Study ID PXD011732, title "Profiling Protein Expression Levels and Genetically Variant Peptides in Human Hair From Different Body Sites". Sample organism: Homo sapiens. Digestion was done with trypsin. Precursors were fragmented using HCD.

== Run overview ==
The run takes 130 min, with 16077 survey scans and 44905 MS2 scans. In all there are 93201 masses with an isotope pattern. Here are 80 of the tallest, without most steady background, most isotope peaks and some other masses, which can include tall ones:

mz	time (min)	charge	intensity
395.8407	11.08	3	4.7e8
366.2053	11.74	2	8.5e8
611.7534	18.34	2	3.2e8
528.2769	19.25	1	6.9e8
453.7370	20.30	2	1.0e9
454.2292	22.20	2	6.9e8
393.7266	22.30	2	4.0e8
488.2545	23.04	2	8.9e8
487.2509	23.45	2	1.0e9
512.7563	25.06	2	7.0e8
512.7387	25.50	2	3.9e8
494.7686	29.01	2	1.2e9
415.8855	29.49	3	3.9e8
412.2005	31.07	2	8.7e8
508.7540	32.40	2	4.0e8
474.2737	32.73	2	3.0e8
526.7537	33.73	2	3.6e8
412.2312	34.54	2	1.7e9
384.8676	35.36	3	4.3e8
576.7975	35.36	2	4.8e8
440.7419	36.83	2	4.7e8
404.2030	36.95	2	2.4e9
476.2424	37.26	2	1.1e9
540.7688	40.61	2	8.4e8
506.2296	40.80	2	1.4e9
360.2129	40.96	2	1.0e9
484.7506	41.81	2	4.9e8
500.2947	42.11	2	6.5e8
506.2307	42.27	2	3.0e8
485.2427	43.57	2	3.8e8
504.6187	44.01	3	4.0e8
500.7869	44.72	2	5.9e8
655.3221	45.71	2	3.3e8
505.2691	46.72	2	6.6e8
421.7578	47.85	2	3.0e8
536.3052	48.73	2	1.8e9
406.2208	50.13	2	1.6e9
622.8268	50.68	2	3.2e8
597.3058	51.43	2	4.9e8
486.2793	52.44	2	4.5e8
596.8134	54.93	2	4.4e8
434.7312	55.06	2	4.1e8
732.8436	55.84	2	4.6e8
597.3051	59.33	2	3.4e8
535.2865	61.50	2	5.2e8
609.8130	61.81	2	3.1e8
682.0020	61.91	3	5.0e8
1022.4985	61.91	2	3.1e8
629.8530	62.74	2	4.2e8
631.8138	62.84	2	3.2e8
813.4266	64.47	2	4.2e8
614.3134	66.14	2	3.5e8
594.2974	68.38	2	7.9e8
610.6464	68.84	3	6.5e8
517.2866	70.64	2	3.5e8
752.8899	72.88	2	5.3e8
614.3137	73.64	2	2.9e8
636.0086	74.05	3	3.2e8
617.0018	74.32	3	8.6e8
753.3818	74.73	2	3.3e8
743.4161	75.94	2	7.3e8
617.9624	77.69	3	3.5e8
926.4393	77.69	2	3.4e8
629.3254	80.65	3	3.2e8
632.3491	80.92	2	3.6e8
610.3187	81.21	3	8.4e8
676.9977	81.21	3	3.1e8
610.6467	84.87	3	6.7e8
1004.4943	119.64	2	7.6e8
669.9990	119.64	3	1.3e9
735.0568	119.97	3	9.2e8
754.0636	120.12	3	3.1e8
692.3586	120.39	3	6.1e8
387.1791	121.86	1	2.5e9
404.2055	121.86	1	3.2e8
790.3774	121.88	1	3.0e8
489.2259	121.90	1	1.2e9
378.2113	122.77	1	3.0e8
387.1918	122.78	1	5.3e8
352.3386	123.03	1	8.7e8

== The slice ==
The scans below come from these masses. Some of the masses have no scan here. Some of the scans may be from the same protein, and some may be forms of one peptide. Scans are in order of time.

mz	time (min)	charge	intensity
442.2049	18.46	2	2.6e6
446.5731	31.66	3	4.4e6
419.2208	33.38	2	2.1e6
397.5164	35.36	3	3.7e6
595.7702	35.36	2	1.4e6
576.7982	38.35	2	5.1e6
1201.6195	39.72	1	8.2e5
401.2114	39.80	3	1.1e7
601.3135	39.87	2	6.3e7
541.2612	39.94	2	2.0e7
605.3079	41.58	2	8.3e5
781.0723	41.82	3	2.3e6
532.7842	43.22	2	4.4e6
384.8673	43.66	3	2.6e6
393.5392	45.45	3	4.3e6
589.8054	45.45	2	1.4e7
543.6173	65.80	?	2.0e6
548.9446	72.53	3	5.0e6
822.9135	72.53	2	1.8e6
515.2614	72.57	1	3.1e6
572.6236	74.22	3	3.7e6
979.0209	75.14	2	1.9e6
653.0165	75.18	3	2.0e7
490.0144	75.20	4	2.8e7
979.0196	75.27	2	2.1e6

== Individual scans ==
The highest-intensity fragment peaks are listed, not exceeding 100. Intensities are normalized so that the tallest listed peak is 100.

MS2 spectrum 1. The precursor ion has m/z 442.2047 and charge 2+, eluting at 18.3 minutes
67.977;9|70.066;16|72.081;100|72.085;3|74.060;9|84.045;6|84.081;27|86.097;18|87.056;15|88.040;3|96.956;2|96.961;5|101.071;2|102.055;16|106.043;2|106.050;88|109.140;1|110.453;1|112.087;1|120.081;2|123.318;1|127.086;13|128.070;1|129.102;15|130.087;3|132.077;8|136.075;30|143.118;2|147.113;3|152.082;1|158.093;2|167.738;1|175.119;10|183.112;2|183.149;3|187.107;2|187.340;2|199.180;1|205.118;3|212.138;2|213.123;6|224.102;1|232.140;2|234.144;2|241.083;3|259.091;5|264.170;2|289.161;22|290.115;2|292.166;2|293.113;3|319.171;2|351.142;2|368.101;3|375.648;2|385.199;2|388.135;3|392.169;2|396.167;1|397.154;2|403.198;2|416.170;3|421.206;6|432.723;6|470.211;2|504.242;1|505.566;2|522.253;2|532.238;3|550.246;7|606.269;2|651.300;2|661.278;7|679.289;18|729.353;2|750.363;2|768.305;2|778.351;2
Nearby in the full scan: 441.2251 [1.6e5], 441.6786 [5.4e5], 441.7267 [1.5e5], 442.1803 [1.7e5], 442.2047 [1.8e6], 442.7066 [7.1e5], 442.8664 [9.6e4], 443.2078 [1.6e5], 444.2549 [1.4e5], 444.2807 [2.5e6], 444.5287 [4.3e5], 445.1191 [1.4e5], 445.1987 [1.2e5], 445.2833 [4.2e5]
Marked peaks:
* 72.081 = Imm-V
* 106.050 = y1
* 136.075 = Imm-Y
* 84.081 = Imm-K-NH3
* 679.289 = b5
* 102.055 = Imm-E
* 550.246 = b4
* 661.278 = b5-H2O
* 84.045 = Imm-E-H2O
* 421.206 = b3
* 259.091 = internal EE
* 205.118 = y2
* 388.135 = internal EEE
* 293.113 = internal YE
* 532.238 = b4-H2O
* 241.083 = internal EE-H2O
* 88.040 = y1-H2O
* 292.166 = b2
* 750.363 = a6
* 187.107 = y2-H2O
* 778.351 = b6
* 403.198 = b3-H2O
* 522.253 = a4
* 264.170 = a2
Proposed peptide: KYEEEVS
Probability: 95%
Other possibilities: none

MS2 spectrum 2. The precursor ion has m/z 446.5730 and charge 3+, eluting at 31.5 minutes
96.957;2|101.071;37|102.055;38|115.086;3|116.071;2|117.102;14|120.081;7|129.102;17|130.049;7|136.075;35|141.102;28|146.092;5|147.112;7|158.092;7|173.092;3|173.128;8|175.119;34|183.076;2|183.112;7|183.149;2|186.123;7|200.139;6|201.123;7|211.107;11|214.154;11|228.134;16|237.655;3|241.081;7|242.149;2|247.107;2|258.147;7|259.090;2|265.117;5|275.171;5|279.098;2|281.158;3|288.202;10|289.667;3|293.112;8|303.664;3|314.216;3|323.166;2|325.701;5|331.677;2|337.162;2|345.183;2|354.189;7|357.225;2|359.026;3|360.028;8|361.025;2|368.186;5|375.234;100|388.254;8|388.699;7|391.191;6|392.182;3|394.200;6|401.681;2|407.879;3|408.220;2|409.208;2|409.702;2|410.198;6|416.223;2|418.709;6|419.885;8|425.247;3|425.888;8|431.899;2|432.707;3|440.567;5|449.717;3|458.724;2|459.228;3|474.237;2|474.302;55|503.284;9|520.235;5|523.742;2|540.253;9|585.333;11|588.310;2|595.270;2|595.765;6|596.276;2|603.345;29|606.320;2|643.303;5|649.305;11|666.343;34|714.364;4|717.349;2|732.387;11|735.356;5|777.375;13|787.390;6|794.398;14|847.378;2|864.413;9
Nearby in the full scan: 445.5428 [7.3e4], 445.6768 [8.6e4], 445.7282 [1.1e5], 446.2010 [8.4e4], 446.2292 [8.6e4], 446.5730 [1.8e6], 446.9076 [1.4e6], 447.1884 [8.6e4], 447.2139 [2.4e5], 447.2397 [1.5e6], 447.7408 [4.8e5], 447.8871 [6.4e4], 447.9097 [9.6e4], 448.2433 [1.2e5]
Marked peaks:
* 375.234 = y3
* 474.302 = y4
* 102.055 = Imm-E
* 136.075 = Imm-Y
* 175.119 = y1
* 603.345 = y5
* 732.387 = y6
* 585.333 = y5-H2O
* 288.202 = y2
* 864.413 = b6
* 158.092 = y1-NH3
* 186.123 = b1
* 440.567 = prec-H2O+++
* 368.186 = b5++
* 237.655 = y4++
* 314.216 = b2
* 432.707 = b6++
* 303.664 = b4++
* 588.310 = b4-H2O
* 717.349 = b5-H2O
* 847.378 = b6-NH3
* 357.225 = y3-H2O
* 606.320 = b4
Proposed peptide: (cam)-KKYEEEVSLR
Probability: 30%
Other possibilities: KK(cam)YEEEVSLR 30%; K(cam)KYEEEVSLR 10%
The peaks do not settle the modification site.

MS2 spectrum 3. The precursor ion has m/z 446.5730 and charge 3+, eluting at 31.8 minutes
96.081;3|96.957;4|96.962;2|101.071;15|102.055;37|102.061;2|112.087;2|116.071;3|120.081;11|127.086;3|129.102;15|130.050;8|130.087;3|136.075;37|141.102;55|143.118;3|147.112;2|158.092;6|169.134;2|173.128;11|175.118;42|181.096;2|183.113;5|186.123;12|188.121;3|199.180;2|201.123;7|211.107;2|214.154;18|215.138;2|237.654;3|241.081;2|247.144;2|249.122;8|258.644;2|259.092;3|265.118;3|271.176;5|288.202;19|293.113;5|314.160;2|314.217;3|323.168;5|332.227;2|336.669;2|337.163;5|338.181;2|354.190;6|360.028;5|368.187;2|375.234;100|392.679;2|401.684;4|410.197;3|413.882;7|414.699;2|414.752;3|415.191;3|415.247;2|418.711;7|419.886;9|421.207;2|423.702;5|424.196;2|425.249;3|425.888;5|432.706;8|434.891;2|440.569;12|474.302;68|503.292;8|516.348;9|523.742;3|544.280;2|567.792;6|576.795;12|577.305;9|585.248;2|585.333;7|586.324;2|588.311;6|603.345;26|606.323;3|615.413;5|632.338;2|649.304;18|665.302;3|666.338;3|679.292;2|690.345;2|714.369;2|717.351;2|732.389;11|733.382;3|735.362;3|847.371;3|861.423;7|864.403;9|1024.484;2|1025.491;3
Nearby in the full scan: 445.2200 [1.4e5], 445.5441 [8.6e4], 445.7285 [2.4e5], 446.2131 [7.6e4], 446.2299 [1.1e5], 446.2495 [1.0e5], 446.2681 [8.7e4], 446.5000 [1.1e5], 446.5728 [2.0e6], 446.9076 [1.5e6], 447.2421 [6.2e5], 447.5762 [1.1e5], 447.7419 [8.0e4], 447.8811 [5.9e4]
Marked peaks:
* 375.234 = y3
* 474.302 = y4
* 175.118 = y1
* 136.075 = Imm-Y
* 102.055 = Imm-E
* 603.345 = y5
* 288.202 = y2
* 186.123 = b1
* 440.569 = prec-H2O+++
* 576.795 = y9++
* 732.389 = y6
* 173.128 = internal SL-CO
* 864.403 = b6
* 432.706 = b6++
* 585.333 = y5-H2O
* 201.123 = internal SL
* 861.423 = y7
* 158.092 = y1-NH3
* 588.311 = b4-H2O
* 567.792 = y9-H2O++
* 183.113 = internal SL-H2O
* 271.176 = y2-NH3
* 423.702 = b6-H2O++
* 293.113 = internal YE
* 735.362 = b5
* 265.118 = internal YE-CO
* 606.323 = b4
* 259.092 = internal EE
* 188.121 = y3++
* 847.371 = b6-NH3
* 237.654 = y4++
* 314.217 = b2
* 368.187 = b5++
* 421.207 = internal KYE
* 241.081 = internal EE-H2O
* 112.087 = Imm-R-NH3
* 714.369 = y6-H2O
* 424.196 = b6-NH3++
* 1024.484 = y8
* 717.351 = b5-H2O
* 586.324 = y5-NH3
Proposed peptide: (cam)-KKYEEEVSLR
Probability: 60%
Other possibilities: K(cam)KYEEEVSLR 25%
The peaks do not settle the modification site.

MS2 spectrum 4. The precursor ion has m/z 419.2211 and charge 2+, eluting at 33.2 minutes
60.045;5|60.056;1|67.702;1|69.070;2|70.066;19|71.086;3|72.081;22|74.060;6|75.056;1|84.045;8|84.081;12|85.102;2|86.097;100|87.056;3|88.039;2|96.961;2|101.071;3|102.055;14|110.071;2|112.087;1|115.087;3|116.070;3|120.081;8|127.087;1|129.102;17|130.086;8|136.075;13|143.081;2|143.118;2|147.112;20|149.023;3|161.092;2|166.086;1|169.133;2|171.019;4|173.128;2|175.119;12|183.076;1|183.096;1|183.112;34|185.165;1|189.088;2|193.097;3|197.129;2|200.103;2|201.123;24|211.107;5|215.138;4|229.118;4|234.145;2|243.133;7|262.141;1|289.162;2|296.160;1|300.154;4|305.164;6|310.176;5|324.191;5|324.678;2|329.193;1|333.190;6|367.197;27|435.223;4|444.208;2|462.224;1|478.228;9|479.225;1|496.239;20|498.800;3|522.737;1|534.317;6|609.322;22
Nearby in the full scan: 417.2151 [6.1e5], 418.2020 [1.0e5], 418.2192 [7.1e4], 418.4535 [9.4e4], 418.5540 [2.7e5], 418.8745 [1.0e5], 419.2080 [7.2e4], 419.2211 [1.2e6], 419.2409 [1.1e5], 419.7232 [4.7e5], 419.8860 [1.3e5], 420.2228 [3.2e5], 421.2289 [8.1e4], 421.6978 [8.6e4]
Marked peaks:
* 86.097 = Imm-L/I
* 367.197 = y3
* 201.123 = a2
* 72.081 = Imm-V
* 609.322 = y5
* 496.239 = y4
* 147.112 = y1
* 129.102 = y1-H2O
* 102.055 = a1
* 136.075 = Imm-Y
* 84.081 = Imm-K-NH3
* 478.228 = y4-H2O
* 130.086 = y1-NH3
* 84.045 = Imm-E-H2O
* 243.133 = internal LE
* 305.164 = y5++
* 211.107 = b2-H2O
* 310.176 = y2
* 324.191 = b3-H2O
* 300.154 = internal LEG
* 215.138 = internal LE-CO
* 229.118 = b2
* 296.160 = y5-H2O++
Proposed peptide: EVLEGYK
Probability: 98%
Other possibilities: none

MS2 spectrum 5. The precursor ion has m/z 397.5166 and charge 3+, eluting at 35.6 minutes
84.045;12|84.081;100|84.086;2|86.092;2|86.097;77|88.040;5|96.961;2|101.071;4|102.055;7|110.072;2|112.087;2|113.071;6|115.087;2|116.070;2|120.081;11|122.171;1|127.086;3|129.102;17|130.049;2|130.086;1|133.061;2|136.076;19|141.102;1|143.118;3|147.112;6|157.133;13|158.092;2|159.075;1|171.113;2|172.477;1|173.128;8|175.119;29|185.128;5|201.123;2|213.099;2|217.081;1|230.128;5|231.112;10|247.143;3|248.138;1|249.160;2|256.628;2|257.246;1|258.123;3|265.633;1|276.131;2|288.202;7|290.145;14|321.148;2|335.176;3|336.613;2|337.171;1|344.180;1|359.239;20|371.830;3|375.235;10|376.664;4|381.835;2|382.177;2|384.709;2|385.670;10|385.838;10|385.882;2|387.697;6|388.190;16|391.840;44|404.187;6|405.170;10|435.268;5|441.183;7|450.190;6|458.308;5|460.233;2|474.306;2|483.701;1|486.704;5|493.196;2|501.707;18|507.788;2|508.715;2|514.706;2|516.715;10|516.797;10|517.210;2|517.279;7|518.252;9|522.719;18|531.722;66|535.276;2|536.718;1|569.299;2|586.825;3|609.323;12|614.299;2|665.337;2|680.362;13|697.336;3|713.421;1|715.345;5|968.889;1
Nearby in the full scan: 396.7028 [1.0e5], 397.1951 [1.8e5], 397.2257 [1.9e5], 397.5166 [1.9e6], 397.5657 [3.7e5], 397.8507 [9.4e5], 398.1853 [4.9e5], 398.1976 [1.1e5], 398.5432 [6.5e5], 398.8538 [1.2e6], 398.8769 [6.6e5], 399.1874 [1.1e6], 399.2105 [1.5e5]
Marked peaks:
* 84.081 = Imm-K-NH3
* 86.097 = Imm-L/I
* 531.722 = y8++
* 391.840 = prec-NH3+++
* 175.119 = y1
* 136.076 = Imm-Y
* 522.719 = y8-H2O++
* 84.045 = Imm-E-H2O
* 375.235 = y3
* 385.670 = y6++
* 102.055 = Imm-E
* 441.183 = y7-H2O++
* 288.202 = y2
* 450.190 = y7++
* 376.664 = y6-H2O++
* 158.092 = y1-NH3
* 508.715 = b8++
* 474.306 = y4
* 112.087 = Imm-R-NH3
* 321.148 = y5++
Proposed peptide: KYEEEVSLR, carrying a calcium ion in place of two protons (+37.947 Da) at an undetermined site
Probability: 90%
Other possibilities: none

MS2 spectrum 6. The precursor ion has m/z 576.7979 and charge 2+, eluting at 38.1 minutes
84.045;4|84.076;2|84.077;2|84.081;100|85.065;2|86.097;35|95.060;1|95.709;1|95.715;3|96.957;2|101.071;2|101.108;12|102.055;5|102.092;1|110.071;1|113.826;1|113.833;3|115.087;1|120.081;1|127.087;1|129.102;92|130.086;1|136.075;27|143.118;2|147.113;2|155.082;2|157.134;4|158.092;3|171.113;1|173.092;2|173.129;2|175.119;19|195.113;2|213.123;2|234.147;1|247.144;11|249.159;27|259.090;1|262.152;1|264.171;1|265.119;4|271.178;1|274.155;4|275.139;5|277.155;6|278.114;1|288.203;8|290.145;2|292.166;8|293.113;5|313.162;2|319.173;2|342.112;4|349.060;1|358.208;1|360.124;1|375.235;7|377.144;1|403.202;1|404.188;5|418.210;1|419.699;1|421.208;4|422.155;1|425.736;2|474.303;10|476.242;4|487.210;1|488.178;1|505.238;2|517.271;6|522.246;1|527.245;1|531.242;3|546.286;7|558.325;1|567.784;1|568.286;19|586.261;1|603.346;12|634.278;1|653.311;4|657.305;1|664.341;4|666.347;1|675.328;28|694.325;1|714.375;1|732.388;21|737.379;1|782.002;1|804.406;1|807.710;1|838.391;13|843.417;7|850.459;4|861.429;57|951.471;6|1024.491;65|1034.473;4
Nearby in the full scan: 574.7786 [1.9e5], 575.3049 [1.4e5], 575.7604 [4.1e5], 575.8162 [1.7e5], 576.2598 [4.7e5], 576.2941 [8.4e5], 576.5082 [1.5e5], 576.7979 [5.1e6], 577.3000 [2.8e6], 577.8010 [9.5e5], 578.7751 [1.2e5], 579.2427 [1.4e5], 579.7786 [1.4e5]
Against scan 5, the neutral mass is about 37.95 Da lighter. Recurring here: scan 5's y1, y2, y3 and y4.
Marked peaks:
* 84.081 = Imm-K-NH3
* 1024.491 = y8
* 861.429 = y7
* 86.097 = Imm-L/I
* 136.075 = Imm-Y
* 732.388 = y6
* 175.119 = y1
* 568.286 = prec-NH3++
* 603.346 = y5
* 101.108 = a1
* 474.303 = y4
* 292.166 = b2
* 288.203 = y2
* 843.417 = y7-H2O
* 375.235 = y3
* 102.055 = Imm-E
* 275.139 = b2-NH3
* 293.113 = internal YE
* 84.045 = Imm-E-H2O
* 265.119 = internal YE-CO
* 421.208 = b3
* 274.155 = b2-H2O
* 158.092 = y1-NH3
* 264.171 = a2
* 403.202 = b3-H2O
* 358.208 = y3-NH3
* 259.090 = internal EE
* 271.178 = y2-NH3
* 422.155 = internal YEE
* 714.375 = y6-H2O
Proposed peptide: KYEEEVSLR
Probability: 99%
Other possibilities: none

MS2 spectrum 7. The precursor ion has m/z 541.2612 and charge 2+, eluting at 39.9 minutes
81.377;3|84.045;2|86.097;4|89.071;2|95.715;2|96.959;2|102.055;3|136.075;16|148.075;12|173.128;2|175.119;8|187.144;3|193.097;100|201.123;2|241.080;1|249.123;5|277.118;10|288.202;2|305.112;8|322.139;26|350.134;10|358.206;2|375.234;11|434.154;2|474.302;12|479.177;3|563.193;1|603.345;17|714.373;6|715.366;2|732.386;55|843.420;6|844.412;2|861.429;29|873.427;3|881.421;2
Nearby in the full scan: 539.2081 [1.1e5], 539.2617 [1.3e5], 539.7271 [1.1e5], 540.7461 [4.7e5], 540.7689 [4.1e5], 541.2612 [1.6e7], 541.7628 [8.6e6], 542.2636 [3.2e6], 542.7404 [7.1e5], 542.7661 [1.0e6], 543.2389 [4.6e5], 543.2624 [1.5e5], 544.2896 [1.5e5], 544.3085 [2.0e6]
Relative to scan 6, this peptide measures about 71.07 Da lighter. Shared peaks include that scan's y1, y2, y3, y4, y5, y6 and y7. Moved by the same mass: scan 6's b3 to 350.134 (b2 here).
Marked peaks:
* 193.097 = a1
* 732.386 = y6
* 861.429 = y7
* 322.139 = a2
* 603.345 = y5
* 136.075 = Imm-Y
* 474.302 = y4
* 375.234 = y3
* 350.134 = b2
* 175.119 = y1
* 843.420 = y7-H2O
* 714.373 = y6-H2O
* 86.097 = Imm-L/I
* 102.055 = Imm-E
* 479.177 = b3
* 288.202 = y2
* 173.128 = internal SL-CO
* 715.366 = y6-NH3
* 84.045 = Imm-E-H2O
* 358.206 = y3-NH3
* 201.123 = internal SL
Proposed peptide: (cam)-YEEEVSLR
Probability: 80%
Other possibilities: none

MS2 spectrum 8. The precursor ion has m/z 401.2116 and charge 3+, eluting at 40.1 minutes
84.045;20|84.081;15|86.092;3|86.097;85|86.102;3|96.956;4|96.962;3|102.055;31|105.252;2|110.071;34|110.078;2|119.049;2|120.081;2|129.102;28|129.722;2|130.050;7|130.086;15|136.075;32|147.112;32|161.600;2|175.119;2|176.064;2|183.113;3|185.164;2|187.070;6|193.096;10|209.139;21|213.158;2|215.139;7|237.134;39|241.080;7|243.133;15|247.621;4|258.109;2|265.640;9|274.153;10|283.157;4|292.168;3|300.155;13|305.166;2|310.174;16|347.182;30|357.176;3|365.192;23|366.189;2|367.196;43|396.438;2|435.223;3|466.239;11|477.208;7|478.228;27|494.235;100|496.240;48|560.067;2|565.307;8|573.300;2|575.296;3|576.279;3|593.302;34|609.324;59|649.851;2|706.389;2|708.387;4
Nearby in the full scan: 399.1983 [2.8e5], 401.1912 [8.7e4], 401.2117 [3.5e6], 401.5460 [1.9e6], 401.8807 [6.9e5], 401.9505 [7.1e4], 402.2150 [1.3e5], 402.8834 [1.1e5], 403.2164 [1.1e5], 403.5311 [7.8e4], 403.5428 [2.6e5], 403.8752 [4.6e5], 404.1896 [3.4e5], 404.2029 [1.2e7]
Relative to scan 4, the neutral mass is about 364.19 Da heavier. Shared peaks include scan 4's y1, y2, y3, y4, y5 and y5++. Moved by the same mass: scan 4's b2 to 593.302 (b5 here).
Marked peaks:
* 494.235 = b4
* 86.097 = Imm-L/I
* 609.324 = y5
* 496.240 = y4
* 367.196 = y3
* 237.134 = b2
* 593.302 = b5
* 110.071 = Imm-H
* 136.075 = Imm-Y
* 147.112 = y1
* 102.055 = Imm-E
* 347.182 = b3-H2O
* 129.102 = y1-H2O
* 478.228 = y4-H2O
* 365.192 = b3
* 209.139 = a2
* 84.045 = Imm-E-H2O
* 310.174 = y2
* 84.081 = Imm-K-NH3
* 130.086 = y1-NH3
* 243.133 = internal LE
* 300.155 = internal LEG
* 466.239 = a4
* 565.307 = a5
* 477.208 = b4-NH3
* 215.139 = internal LE-CO
* 187.070 = internal EG
* 247.621 = b4++
* 708.387 = y6
* 357.176 = internal VQE
* 575.296 = b5-H2O
* 576.279 = b5-NH3
* 706.389 = b6
* 258.109 = internal QE
* 305.166 = y5++
* 185.164 = internal VL-CO
* 213.158 = internal VL
Proposed peptide: HVQEVLEGYK
Probability: 99%
Other possibilities: none

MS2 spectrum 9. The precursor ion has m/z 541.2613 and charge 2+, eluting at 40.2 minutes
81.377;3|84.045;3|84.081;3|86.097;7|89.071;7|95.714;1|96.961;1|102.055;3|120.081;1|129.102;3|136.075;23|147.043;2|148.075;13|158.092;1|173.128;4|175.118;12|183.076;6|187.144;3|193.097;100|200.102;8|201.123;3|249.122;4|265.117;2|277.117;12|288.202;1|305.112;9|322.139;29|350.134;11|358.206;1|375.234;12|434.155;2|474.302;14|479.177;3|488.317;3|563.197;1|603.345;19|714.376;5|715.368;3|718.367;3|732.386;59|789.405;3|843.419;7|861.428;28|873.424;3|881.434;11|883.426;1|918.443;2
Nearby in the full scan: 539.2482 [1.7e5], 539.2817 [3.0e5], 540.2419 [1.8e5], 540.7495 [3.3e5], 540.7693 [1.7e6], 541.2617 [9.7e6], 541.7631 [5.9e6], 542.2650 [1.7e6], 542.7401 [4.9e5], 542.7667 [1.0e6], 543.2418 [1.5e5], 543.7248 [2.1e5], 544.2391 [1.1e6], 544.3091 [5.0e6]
Against scan 6, this peptide measures about 71.07 Da lighter. The peaks in common include scan 6's y1, y2, y3, y4, y5, y6 and y7. Moved by the same mass: scan 6's b3 to 350.134 (b2 here).
Marked peaks:
* 193.097 = a1
* 732.386 = y6
* 322.139 = a2
* 861.428 = y7
* 136.075 = Imm-Y
* 603.345 = y5
* 474.302 = y4
* 175.118 = y1
* 375.234 = y3
* 350.134 = b2
* 86.097 = Imm-L/I
* 843.419 = y7-H2O
* 714.376 = y6-H2O
* 173.128 = internal SL-CO
* 479.177 = b3
* 201.123 = internal SL
* 102.055 = Imm-E
* 84.045 = Imm-E-H2O
* 358.206 = y3-NH3
* 158.092 = y1-NH3
* 288.202 = y2
Proposed peptide: (cam)-YEEEVSLR
Probability: 70%
Other possibilities: none

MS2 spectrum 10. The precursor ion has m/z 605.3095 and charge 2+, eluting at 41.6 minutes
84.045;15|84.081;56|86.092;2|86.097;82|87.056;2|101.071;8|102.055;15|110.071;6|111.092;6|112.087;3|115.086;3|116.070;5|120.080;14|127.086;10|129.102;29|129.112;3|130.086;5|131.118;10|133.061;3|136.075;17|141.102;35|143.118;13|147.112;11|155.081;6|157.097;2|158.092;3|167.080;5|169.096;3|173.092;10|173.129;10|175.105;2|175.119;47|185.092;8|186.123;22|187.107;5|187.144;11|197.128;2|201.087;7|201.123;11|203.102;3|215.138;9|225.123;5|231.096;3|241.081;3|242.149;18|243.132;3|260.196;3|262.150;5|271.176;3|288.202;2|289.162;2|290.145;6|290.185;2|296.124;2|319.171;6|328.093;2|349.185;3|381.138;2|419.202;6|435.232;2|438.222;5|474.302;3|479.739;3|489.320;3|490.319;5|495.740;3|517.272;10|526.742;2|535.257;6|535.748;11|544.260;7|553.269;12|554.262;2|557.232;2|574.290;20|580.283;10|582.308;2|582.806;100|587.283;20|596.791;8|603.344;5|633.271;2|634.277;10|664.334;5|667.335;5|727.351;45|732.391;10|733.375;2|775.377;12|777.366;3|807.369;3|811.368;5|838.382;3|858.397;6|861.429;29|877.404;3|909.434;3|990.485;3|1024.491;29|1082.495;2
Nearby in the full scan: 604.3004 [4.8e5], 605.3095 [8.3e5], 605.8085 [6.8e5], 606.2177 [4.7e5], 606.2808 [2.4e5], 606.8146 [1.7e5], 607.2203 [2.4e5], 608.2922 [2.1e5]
Against scan 6, the neutral mass is about 57.02 Da heavier. The peaks in common include that scan's y1, y2, y4, y5, y6, y7 and y8. Moved by the same mass: scan 6's b2 to 349.185.
Marked peaks:
* 86.097 = Imm-L/I
* 175.119 = y1
* 861.429 = y7
* 1024.491 = y8
* 136.075 = Imm-Y
* 84.045 = Imm-E-H2O
* 102.055 = Imm-E
* 732.391 = y6
* 596.791 = prec-NH3++
* 603.344 = y5
* 112.087 = Imm-R-NH3
* 474.302 = y4
* 271.176 = y2-NH3
* 349.185 = b2
* 158.092 = y1-NH3
* 129.112 = Imm-R
* 288.202 = y2
Proposed peptide: K(cam)YEEEVSLR
Probability: 80%
Other possibilities: (cam)-KYEEEVSLR 10%
The peaks do not settle the modification site.

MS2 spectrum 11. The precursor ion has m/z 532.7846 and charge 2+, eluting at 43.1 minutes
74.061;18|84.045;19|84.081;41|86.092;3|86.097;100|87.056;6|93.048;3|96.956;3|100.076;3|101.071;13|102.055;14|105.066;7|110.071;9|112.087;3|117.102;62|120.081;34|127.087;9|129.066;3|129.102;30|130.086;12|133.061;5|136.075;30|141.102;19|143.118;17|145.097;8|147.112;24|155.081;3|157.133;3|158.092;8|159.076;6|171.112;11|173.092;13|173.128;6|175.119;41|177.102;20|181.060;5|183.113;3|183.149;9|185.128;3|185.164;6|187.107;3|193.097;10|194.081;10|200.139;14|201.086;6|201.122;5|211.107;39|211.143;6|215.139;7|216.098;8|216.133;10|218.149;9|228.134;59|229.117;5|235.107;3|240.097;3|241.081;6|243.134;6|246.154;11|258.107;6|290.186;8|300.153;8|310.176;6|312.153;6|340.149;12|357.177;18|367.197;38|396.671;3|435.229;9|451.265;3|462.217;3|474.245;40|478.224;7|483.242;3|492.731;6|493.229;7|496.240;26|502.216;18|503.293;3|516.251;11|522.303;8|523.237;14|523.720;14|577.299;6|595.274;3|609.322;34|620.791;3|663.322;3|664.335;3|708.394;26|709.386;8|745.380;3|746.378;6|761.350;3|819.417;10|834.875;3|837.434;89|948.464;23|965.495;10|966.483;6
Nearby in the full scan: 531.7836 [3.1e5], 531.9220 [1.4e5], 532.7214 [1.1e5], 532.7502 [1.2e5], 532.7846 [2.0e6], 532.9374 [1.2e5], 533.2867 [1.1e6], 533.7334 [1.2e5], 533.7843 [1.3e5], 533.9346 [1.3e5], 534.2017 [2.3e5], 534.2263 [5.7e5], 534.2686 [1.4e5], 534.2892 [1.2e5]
Compared with scan 8, the neutral mass is about 137.06 Da lighter. Shared peaks include that scan's y1, y2, y3, y4, y5 and y6. Moved by the same mass: scan 8's b3 to 228.134 (b2 here), b4 to 357.177 (b3 here).
Marked peaks:
* 86.097 = Imm-L/I
* 837.434 = y7
* 228.134 = b2
* 84.081 = Imm-K-NH3
* 474.245 = y8-H2O++
* 211.107 = b2-NH3
* 367.197 = y3
* 609.322 = y5
* 136.075 = Imm-Y
* 129.102 = y1-H2O
* 496.240 = y4
* 708.394 = y6
* 147.112 = y1
* 948.464 = y8-NH3
* 84.045 = Imm-E-H2O
* 357.177 = b3
* 102.055 = Imm-E
* 200.139 = a2
* 101.071 = Imm-Q
* 340.149 = b3-NH3
* 130.086 = y1-NH3
* 965.495 = y8
* 819.417 = y7-H2O
* 300.153 = internal LEG
* 478.224 = y4-H2O
* 215.139 = internal LE-CO
* 258.107 = internal QE
* 310.176 = y2
* 243.134 = internal LE
* 229.117 = internal EV
* 201.122 = internal EV-CO
* 483.242 = y8++
* 240.097 = internal QE-H2O
Proposed peptide: VQEVLEGYK
Probability: 99%
Other possibilities: none

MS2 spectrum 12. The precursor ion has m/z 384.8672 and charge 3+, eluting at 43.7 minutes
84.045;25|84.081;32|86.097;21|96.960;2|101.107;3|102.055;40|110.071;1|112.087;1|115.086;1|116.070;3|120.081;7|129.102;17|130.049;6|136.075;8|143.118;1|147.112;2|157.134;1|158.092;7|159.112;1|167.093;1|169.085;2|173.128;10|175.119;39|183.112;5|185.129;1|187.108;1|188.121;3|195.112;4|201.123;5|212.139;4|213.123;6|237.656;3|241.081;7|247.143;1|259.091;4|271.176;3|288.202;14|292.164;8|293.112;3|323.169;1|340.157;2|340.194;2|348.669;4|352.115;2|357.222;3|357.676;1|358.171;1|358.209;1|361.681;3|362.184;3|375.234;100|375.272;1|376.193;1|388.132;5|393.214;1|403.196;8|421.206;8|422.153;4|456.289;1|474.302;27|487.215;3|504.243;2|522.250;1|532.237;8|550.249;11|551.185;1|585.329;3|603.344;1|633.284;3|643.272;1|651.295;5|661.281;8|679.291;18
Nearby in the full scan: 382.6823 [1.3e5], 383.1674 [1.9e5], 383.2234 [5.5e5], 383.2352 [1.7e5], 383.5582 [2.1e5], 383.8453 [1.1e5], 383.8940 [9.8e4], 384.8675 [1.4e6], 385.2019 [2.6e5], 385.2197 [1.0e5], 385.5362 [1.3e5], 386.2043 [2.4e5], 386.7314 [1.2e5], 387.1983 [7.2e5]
Same neutral mass as scan 6, at another charge, but 6 min later. Recurring here: scan 6's b2, b3, y1, y2, y3, y4 and y5.
Marked peaks:
* 375.234 = y3
* 102.055 = Imm-E
* 175.119 = y1
* 84.081 = Imm-K-NH3
* 474.302 = y4
* 84.045 = Imm-E-H2O
* 86.097 = Imm-L/I
* 679.291 = b5
* 288.202 = y2
* 550.249 = b4
* 173.128 = internal SL-CO
* 421.206 = b3
* 403.196 = b3-H2O
* 532.237 = b4-H2O
* 661.281 = b5-H2O
* 292.164 = b2
* 136.075 = Imm-Y
* 241.081 = internal EE-H2O
* 158.092 = y1-NH3
* 183.112 = internal SL-H2O
* 201.123 = internal SL
* 651.295 = a5
* 388.132 = internal EEE
* 422.153 = internal YEE
* 259.091 = internal EE
* 271.176 = y2-NH3
* 188.121 = y3++
* 237.656 = y4++
* 357.222 = y3-H2O
* 585.329 = y5-H2O
* 293.112 = internal YE
* 101.107 = a1
* 112.087 = Imm-R-NH3
* 187.108 = internal VS
* 456.289 = y4-H2O
* 358.209 = y3-NH3
* 159.112 = internal VS-CO
* 393.214 = a3
* 603.344 = y5
* 522.250 = a4
Proposed peptide: KYEEEVSLR
Probability: 99%
Other possibilities: none

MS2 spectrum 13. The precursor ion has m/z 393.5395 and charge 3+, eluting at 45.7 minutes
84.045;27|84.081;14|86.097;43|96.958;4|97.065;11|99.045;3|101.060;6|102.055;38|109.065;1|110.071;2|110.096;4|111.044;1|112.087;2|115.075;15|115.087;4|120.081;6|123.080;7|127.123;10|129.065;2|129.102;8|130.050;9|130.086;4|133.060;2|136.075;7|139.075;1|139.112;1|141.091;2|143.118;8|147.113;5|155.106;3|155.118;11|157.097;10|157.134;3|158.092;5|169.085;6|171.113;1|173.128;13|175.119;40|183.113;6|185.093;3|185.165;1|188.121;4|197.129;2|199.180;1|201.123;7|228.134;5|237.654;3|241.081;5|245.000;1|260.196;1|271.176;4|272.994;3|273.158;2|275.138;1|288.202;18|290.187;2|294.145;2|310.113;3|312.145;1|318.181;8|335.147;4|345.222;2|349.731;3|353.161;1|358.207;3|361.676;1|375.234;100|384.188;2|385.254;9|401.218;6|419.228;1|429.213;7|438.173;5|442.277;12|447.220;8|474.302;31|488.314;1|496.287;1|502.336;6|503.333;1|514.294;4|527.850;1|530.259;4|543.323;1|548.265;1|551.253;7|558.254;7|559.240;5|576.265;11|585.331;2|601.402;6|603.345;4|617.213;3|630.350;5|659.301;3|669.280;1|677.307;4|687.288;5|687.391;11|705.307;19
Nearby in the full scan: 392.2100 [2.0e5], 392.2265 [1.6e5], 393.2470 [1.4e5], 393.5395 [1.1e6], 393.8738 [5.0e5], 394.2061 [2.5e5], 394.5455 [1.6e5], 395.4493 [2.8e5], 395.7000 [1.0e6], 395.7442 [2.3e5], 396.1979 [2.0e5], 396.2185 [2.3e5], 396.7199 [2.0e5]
Relative to scan 6, this peptide measures about 26.02 Da heavier. The peaks in common include scan 6's y1, y2, y3, y4 and y5. Shifted by that mass: that scan's b2 to 318.181, b3 to 447.220.
Marked peaks:
* 375.234 = y3
* 86.097 = Imm-L/I
* 175.119 = y1
* 102.055 = Imm-E
* 474.302 = y4
* 84.045 = Imm-E-H2O
* 705.307 = b5
* 288.202 = y2
* 84.081 = Imm-K-NH3
* 173.128 = internal SL-CO
* 576.265 = b4
* 155.118 = b1
* 127.123 = a1
* 318.181 = b2
* 447.220 = b3
* 136.075 = Imm-Y
* 558.254 = b4-H2O
* 201.123 = internal SL
* 429.213 = b3-H2O
* 183.113 = internal SL-H2O
* 559.240 = b4-NH3
* 158.092 = y1-NH3
* 603.345 = y5
* 188.121 = y3++
* 271.176 = y2-NH3
* 358.207 = y3-NH3
* 237.654 = y4++
* 112.087 = Imm-R-NH3
* 585.331 = y5-H2O
* 290.187 = a2
* 419.228 = a3
* 353.161 = b5++
Proposed peptide: (+26)-KYEEEVSLR
Probability: 85%
Other possibilities: none

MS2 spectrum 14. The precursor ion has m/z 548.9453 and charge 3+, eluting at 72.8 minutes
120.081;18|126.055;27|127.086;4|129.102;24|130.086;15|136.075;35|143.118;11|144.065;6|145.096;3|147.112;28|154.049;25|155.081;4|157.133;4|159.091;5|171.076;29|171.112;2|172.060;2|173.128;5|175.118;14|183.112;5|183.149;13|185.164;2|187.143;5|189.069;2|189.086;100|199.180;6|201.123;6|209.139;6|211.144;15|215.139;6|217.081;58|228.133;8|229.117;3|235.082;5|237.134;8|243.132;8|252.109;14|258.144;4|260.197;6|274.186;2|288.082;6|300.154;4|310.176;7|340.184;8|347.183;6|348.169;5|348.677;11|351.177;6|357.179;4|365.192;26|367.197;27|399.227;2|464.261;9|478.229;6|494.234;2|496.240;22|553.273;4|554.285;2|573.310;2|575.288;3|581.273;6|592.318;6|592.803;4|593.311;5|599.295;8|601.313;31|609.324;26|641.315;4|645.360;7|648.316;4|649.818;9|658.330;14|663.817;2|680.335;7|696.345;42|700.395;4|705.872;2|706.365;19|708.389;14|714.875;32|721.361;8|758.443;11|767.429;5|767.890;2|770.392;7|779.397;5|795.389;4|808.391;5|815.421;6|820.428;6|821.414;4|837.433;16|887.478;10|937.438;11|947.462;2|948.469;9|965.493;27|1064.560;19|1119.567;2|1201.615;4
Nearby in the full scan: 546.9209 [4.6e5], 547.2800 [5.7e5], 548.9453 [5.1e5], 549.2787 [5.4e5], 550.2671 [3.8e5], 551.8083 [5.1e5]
Relative to scan 8, the neutral mass is about 443.20 Da heavier. Recurring here: that scan's y1, y2, y3, y4, y5 and y6. Shifted by that mass: scan 8's b2 to 680.335 (b6 here), b3 to 808.391 (b7 here), b4 to 937.438 (b8 here).
Marked peaks:
* 189.086 = a2
* 217.081 = b2
* 136.075 = Imm-Y
* 714.875 = y12++
* 601.313 = y10++
* 147.112 = y1
* 367.197 = y3
* 965.493 = y8
* 609.324 = y5
* 365.192 = internal LNH
* 129.102 = y1-H2O
* 496.240 = y4
* 706.365 = y12-NH3++
* 1064.560 = y9
* 837.433 = y7
* 130.086 = y1-NH3
* 708.389 = y6
* 658.330 = y11++
* 252.109 = internal NH
* 937.438 = b8
* 948.469 = y8-NH3
* 649.818 = y11-NH3++
* 464.261 = internal LNHV
* 228.133 = internal LN
* 243.132 = internal EL
* 237.134 = internal HV
* 310.176 = y2
* 770.392 = y13-H2O++
* 680.335 = b6
* 581.273 = b5
* 215.139 = internal EL-CO
* 209.139 = internal HV-CO
* 201.123 = internal EV-CO
* 478.229 = y4-H2O
* 351.177 = internal NHV
* 808.391 = b7
* 779.397 = y13++
* 553.273 = a5
* 1201.615 = y10
* 357.179 = internal ELN
* 300.154 = internal LEG
* 592.803 = y10-NH3++
* 229.117 = internal EV
* 494.234 = internal ELNH
* 705.872 = y12-H2O++
Proposed peptide: SELNHVQEVLEGYK
Probability: 99%
Other possibilities: none

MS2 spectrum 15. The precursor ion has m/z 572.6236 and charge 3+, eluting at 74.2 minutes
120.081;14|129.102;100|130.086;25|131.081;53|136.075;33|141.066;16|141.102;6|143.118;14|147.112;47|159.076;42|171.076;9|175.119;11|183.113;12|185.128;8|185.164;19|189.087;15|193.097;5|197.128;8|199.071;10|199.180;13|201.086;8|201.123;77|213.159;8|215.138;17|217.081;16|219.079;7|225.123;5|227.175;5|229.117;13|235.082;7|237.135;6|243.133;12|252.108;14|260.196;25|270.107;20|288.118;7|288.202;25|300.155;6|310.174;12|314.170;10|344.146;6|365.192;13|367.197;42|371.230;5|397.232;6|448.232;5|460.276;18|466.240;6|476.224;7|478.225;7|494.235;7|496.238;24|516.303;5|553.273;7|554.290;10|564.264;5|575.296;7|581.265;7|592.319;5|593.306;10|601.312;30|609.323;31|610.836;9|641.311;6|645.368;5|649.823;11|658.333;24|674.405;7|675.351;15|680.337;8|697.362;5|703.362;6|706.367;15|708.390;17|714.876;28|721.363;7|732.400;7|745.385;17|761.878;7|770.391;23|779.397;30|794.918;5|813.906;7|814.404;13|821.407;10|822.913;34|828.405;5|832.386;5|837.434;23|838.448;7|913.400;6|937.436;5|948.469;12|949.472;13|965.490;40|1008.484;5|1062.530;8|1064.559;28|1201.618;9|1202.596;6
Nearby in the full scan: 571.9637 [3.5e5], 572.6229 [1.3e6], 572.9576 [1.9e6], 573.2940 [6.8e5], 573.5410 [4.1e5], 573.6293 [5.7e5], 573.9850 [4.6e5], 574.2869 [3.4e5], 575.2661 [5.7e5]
Against scan 14, the neutral mass is about 71.03 Da heavier. The peaks in common include scan 14's y7, y8, y9, y10, y10++, y11++, y12++ and y13++. Moved by the same mass: scan 14's b2 to 288.118 (b3 here).
Marked peaks:
* 129.102 = y1-H2O
* 201.123 = internal EV-CO
* 131.081 = a2
* 147.112 = y1
* 367.197 = y3
* 159.076 = b2
* 965.490 = y8
* 822.913 = y14++
* 136.075 = Imm-Y
* 609.323 = y5
* 601.312 = y10++
* 779.397 = y13++
* 1064.559 = y9
* 714.876 = y12++
* 130.086 = y1-NH3
* 658.333 = y11++
* 496.238 = y4
* 837.434 = y7
* 770.391 = y13-H2O++
* 270.107 = b3-H2O
* 185.164 = internal VL-CO
* 708.390 = y6
* 215.138 = internal EL-CO
* 217.081 = internal SE
* 141.066 = b2-H2O
* 706.367 = y12-NH3++
* 189.087 = internal SE-CO
* 252.108 = internal NH
* 229.117 = internal EV
* 814.404 = y14-NH3++
* 949.472 = y8-NH3 isotope
* 365.192 = internal LNH
* 310.174 = y2
* 948.469 = y8-NH3
* 243.133 = internal EL
* 649.823 = y11-NH3++
* 199.071 = internal SE-H2O
* 1201.618 = y10
* 213.159 = internal VL
* 478.225 = y4-H2O
* 494.235 = internal ELNH
* 288.118 = b3
* 813.906 = y14-H2O++
* 237.135 = internal HV
* 300.155 = internal LEG
* 225.123 = internal EL-H2O
Proposed peptide: ASELNHVQEVLEGYK
Probability: 99%
Other possibilities: none

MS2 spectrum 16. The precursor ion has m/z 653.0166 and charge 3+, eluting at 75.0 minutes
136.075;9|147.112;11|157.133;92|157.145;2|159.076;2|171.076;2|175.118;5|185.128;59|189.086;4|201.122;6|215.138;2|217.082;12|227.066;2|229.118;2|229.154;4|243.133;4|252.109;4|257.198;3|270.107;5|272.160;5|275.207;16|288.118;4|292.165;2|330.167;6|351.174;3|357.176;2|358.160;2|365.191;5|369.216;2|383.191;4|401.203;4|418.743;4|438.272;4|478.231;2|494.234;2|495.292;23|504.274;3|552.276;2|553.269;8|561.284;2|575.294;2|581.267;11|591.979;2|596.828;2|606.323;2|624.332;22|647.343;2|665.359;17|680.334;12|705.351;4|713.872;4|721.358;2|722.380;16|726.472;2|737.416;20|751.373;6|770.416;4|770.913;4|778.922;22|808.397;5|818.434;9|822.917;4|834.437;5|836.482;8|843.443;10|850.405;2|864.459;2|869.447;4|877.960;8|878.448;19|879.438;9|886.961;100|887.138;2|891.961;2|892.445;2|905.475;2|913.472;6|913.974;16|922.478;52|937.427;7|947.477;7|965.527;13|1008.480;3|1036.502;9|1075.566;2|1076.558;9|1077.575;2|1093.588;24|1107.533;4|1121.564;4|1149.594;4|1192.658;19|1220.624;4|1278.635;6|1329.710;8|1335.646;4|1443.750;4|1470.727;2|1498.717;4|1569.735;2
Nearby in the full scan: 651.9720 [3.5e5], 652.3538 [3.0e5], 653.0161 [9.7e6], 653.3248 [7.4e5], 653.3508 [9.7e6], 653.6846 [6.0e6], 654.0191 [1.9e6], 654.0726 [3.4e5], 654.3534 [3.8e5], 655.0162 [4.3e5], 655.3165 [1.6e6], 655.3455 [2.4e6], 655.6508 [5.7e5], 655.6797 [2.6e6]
Relative to scan 15, the neutral mass is about 241.18 Da heavier. The peaks in common include that scan's y1. Moved by the same mass, divided by the ion's charge: scan 15's y4 to 737.416 (y6 here), y11++ to 778.922 (y13++ here).
Marked peaks:
* 886.961 = y15++
* 157.133 = a2
* 185.128 = b2
* 922.478 = y16++
* 1093.588 = y9
* 495.292 = y4
* 778.922 = y13++
* 624.332 = y5
* 737.416 = y6
* 878.448 = y15-NH3++
* 1192.658 = y10
* 665.359 = y11++
* 722.380 = y12++
* 275.207 = y2
* 913.974 = y16-NH3++
* 965.527 = y8
* 217.082 = internal SE
* 147.112 = y1
* 843.443 = y14++
* 1076.558 = y9-NH3
* 136.075 = Imm-Y
* 836.482 = y7
* 1329.710 = y11
* 877.960 = y15-H2O++
* 330.167 = internal SEL
* 913.472 = y16-H2O++
* 201.122 = internal EV-CO
* 272.160 = b3
* 834.437 = y14-H2O++
* 270.107 = internal ASE-H2O
* 365.191 = internal LNH
* 770.913 = y13-NH3++ isotope
* 438.272 = y3
* 252.109 = internal NH
* 243.133 = internal EL
* 713.872 = y12-NH3++
* 418.743 = y7++
* 1121.564 = b10
* 770.416 = y13-NH3++
* 1443.750 = y12
* 288.118 = internal ASE
* 383.191 = b7++
* 1220.624 = b11
* 189.086 = internal SE-CO
* 401.203 = b4
* 257.198 = y2-H2O
* 351.174 = internal NHV
* 215.138 = internal EL-CO
* 606.323 = y5-H2O
* 864.459 = b8
* 647.343 = prec-NH3+++
* 292.165 = internal YK
* 561.284 = b10++
* 159.076 = internal AS
* 229.118 = internal EV
* 357.176 = internal ELN
* 596.828 = y10++
* 494.234 = internal ELNH
* 369.216 = y6++
* 552.276 = b10-H2O++
* 1075.566 = y9-H2O
* 478.231 = internal EGYK
Proposed peptide: LASELNHVQEVLEGYKK
Probability: 99%
Other possibilities: none

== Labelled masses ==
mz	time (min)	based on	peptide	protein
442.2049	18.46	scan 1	KYEEEVS	KRT86 (or a close relative)
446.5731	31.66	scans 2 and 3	(cam)-KKYEEEVSLR (site uncertain)	KRT86 (or a close relative)
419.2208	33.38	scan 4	EVLEGYK	KRT86 (or a close relative)
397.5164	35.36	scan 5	KYEEEVSLR, carrying a calcium ion in place of two protons (+37.947 Da) at an undetermined site	KRT86 (or a close relative)
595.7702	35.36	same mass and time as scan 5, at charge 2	KYEEEVSLR + a calcium ion in place of two protons (+37.947 Da) (site open)	KRT86 (or a close relative)
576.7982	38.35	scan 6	KYEEEVSLR	KRT86 (or a close relative)
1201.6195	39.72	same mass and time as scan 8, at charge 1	HVQEVLEGYK	KRT86 (or a close relative)
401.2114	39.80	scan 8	HVQEVLEGYK	KRT86 (or a close relative)
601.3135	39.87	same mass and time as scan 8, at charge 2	HVQEVLEGYK	KRT86 (or a close relative)
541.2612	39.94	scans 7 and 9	(cam)-YEEEVSLR (uncertain)	KRT86 (or a close relative), if the peptide is right
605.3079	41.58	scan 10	K(cam)YEEEVSLR (site uncertain)	KRT86 (or a close relative)
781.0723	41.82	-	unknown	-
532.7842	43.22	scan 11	VQEVLEGYK	KRT86 (or a close relative)
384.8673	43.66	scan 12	KYEEEVSLR	KRT86 (or a close relative)
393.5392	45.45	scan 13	(+26)-KYEEEVSLR	KRT86 (or a close relative)
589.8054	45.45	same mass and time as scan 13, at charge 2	(+26)-KYEEEVSLR	KRT86 (or a close relative)
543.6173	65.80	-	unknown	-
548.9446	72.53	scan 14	SELNHVQEVLEGYK	KRT86 (or a close relative)
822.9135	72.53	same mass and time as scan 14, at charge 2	SELNHVQEVLEGYK	KRT86 (or a close relative)
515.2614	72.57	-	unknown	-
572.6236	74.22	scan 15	ASELNHVQEVLEGYK	KRT86 (or a close relative)
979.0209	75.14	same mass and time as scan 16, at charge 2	LASELNHVQEVLEGYKK	KRT86 (or a close relative)
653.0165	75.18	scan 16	LASELNHVQEVLEGYKK	KRT86 (or a close relative)
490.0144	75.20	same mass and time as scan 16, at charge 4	LASELNHVQEVLEGYKK	KRT86 (or a close relative)
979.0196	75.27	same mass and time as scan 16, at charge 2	LASELNHVQEVLEGYKK	KRT86 (or a close relative)

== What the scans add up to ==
- Scans 1, 3, 4, 5, 6, 8, 10, 11, 12, 13, 14, 15 and 16: 9 peptides of Keratin, type II cuticular Hb6 (KRT86, O43790). These scans cover residues 176-201 of its 486 residues. Each could also come from a close relative. Scans 2, 7 and 9 may belong here too.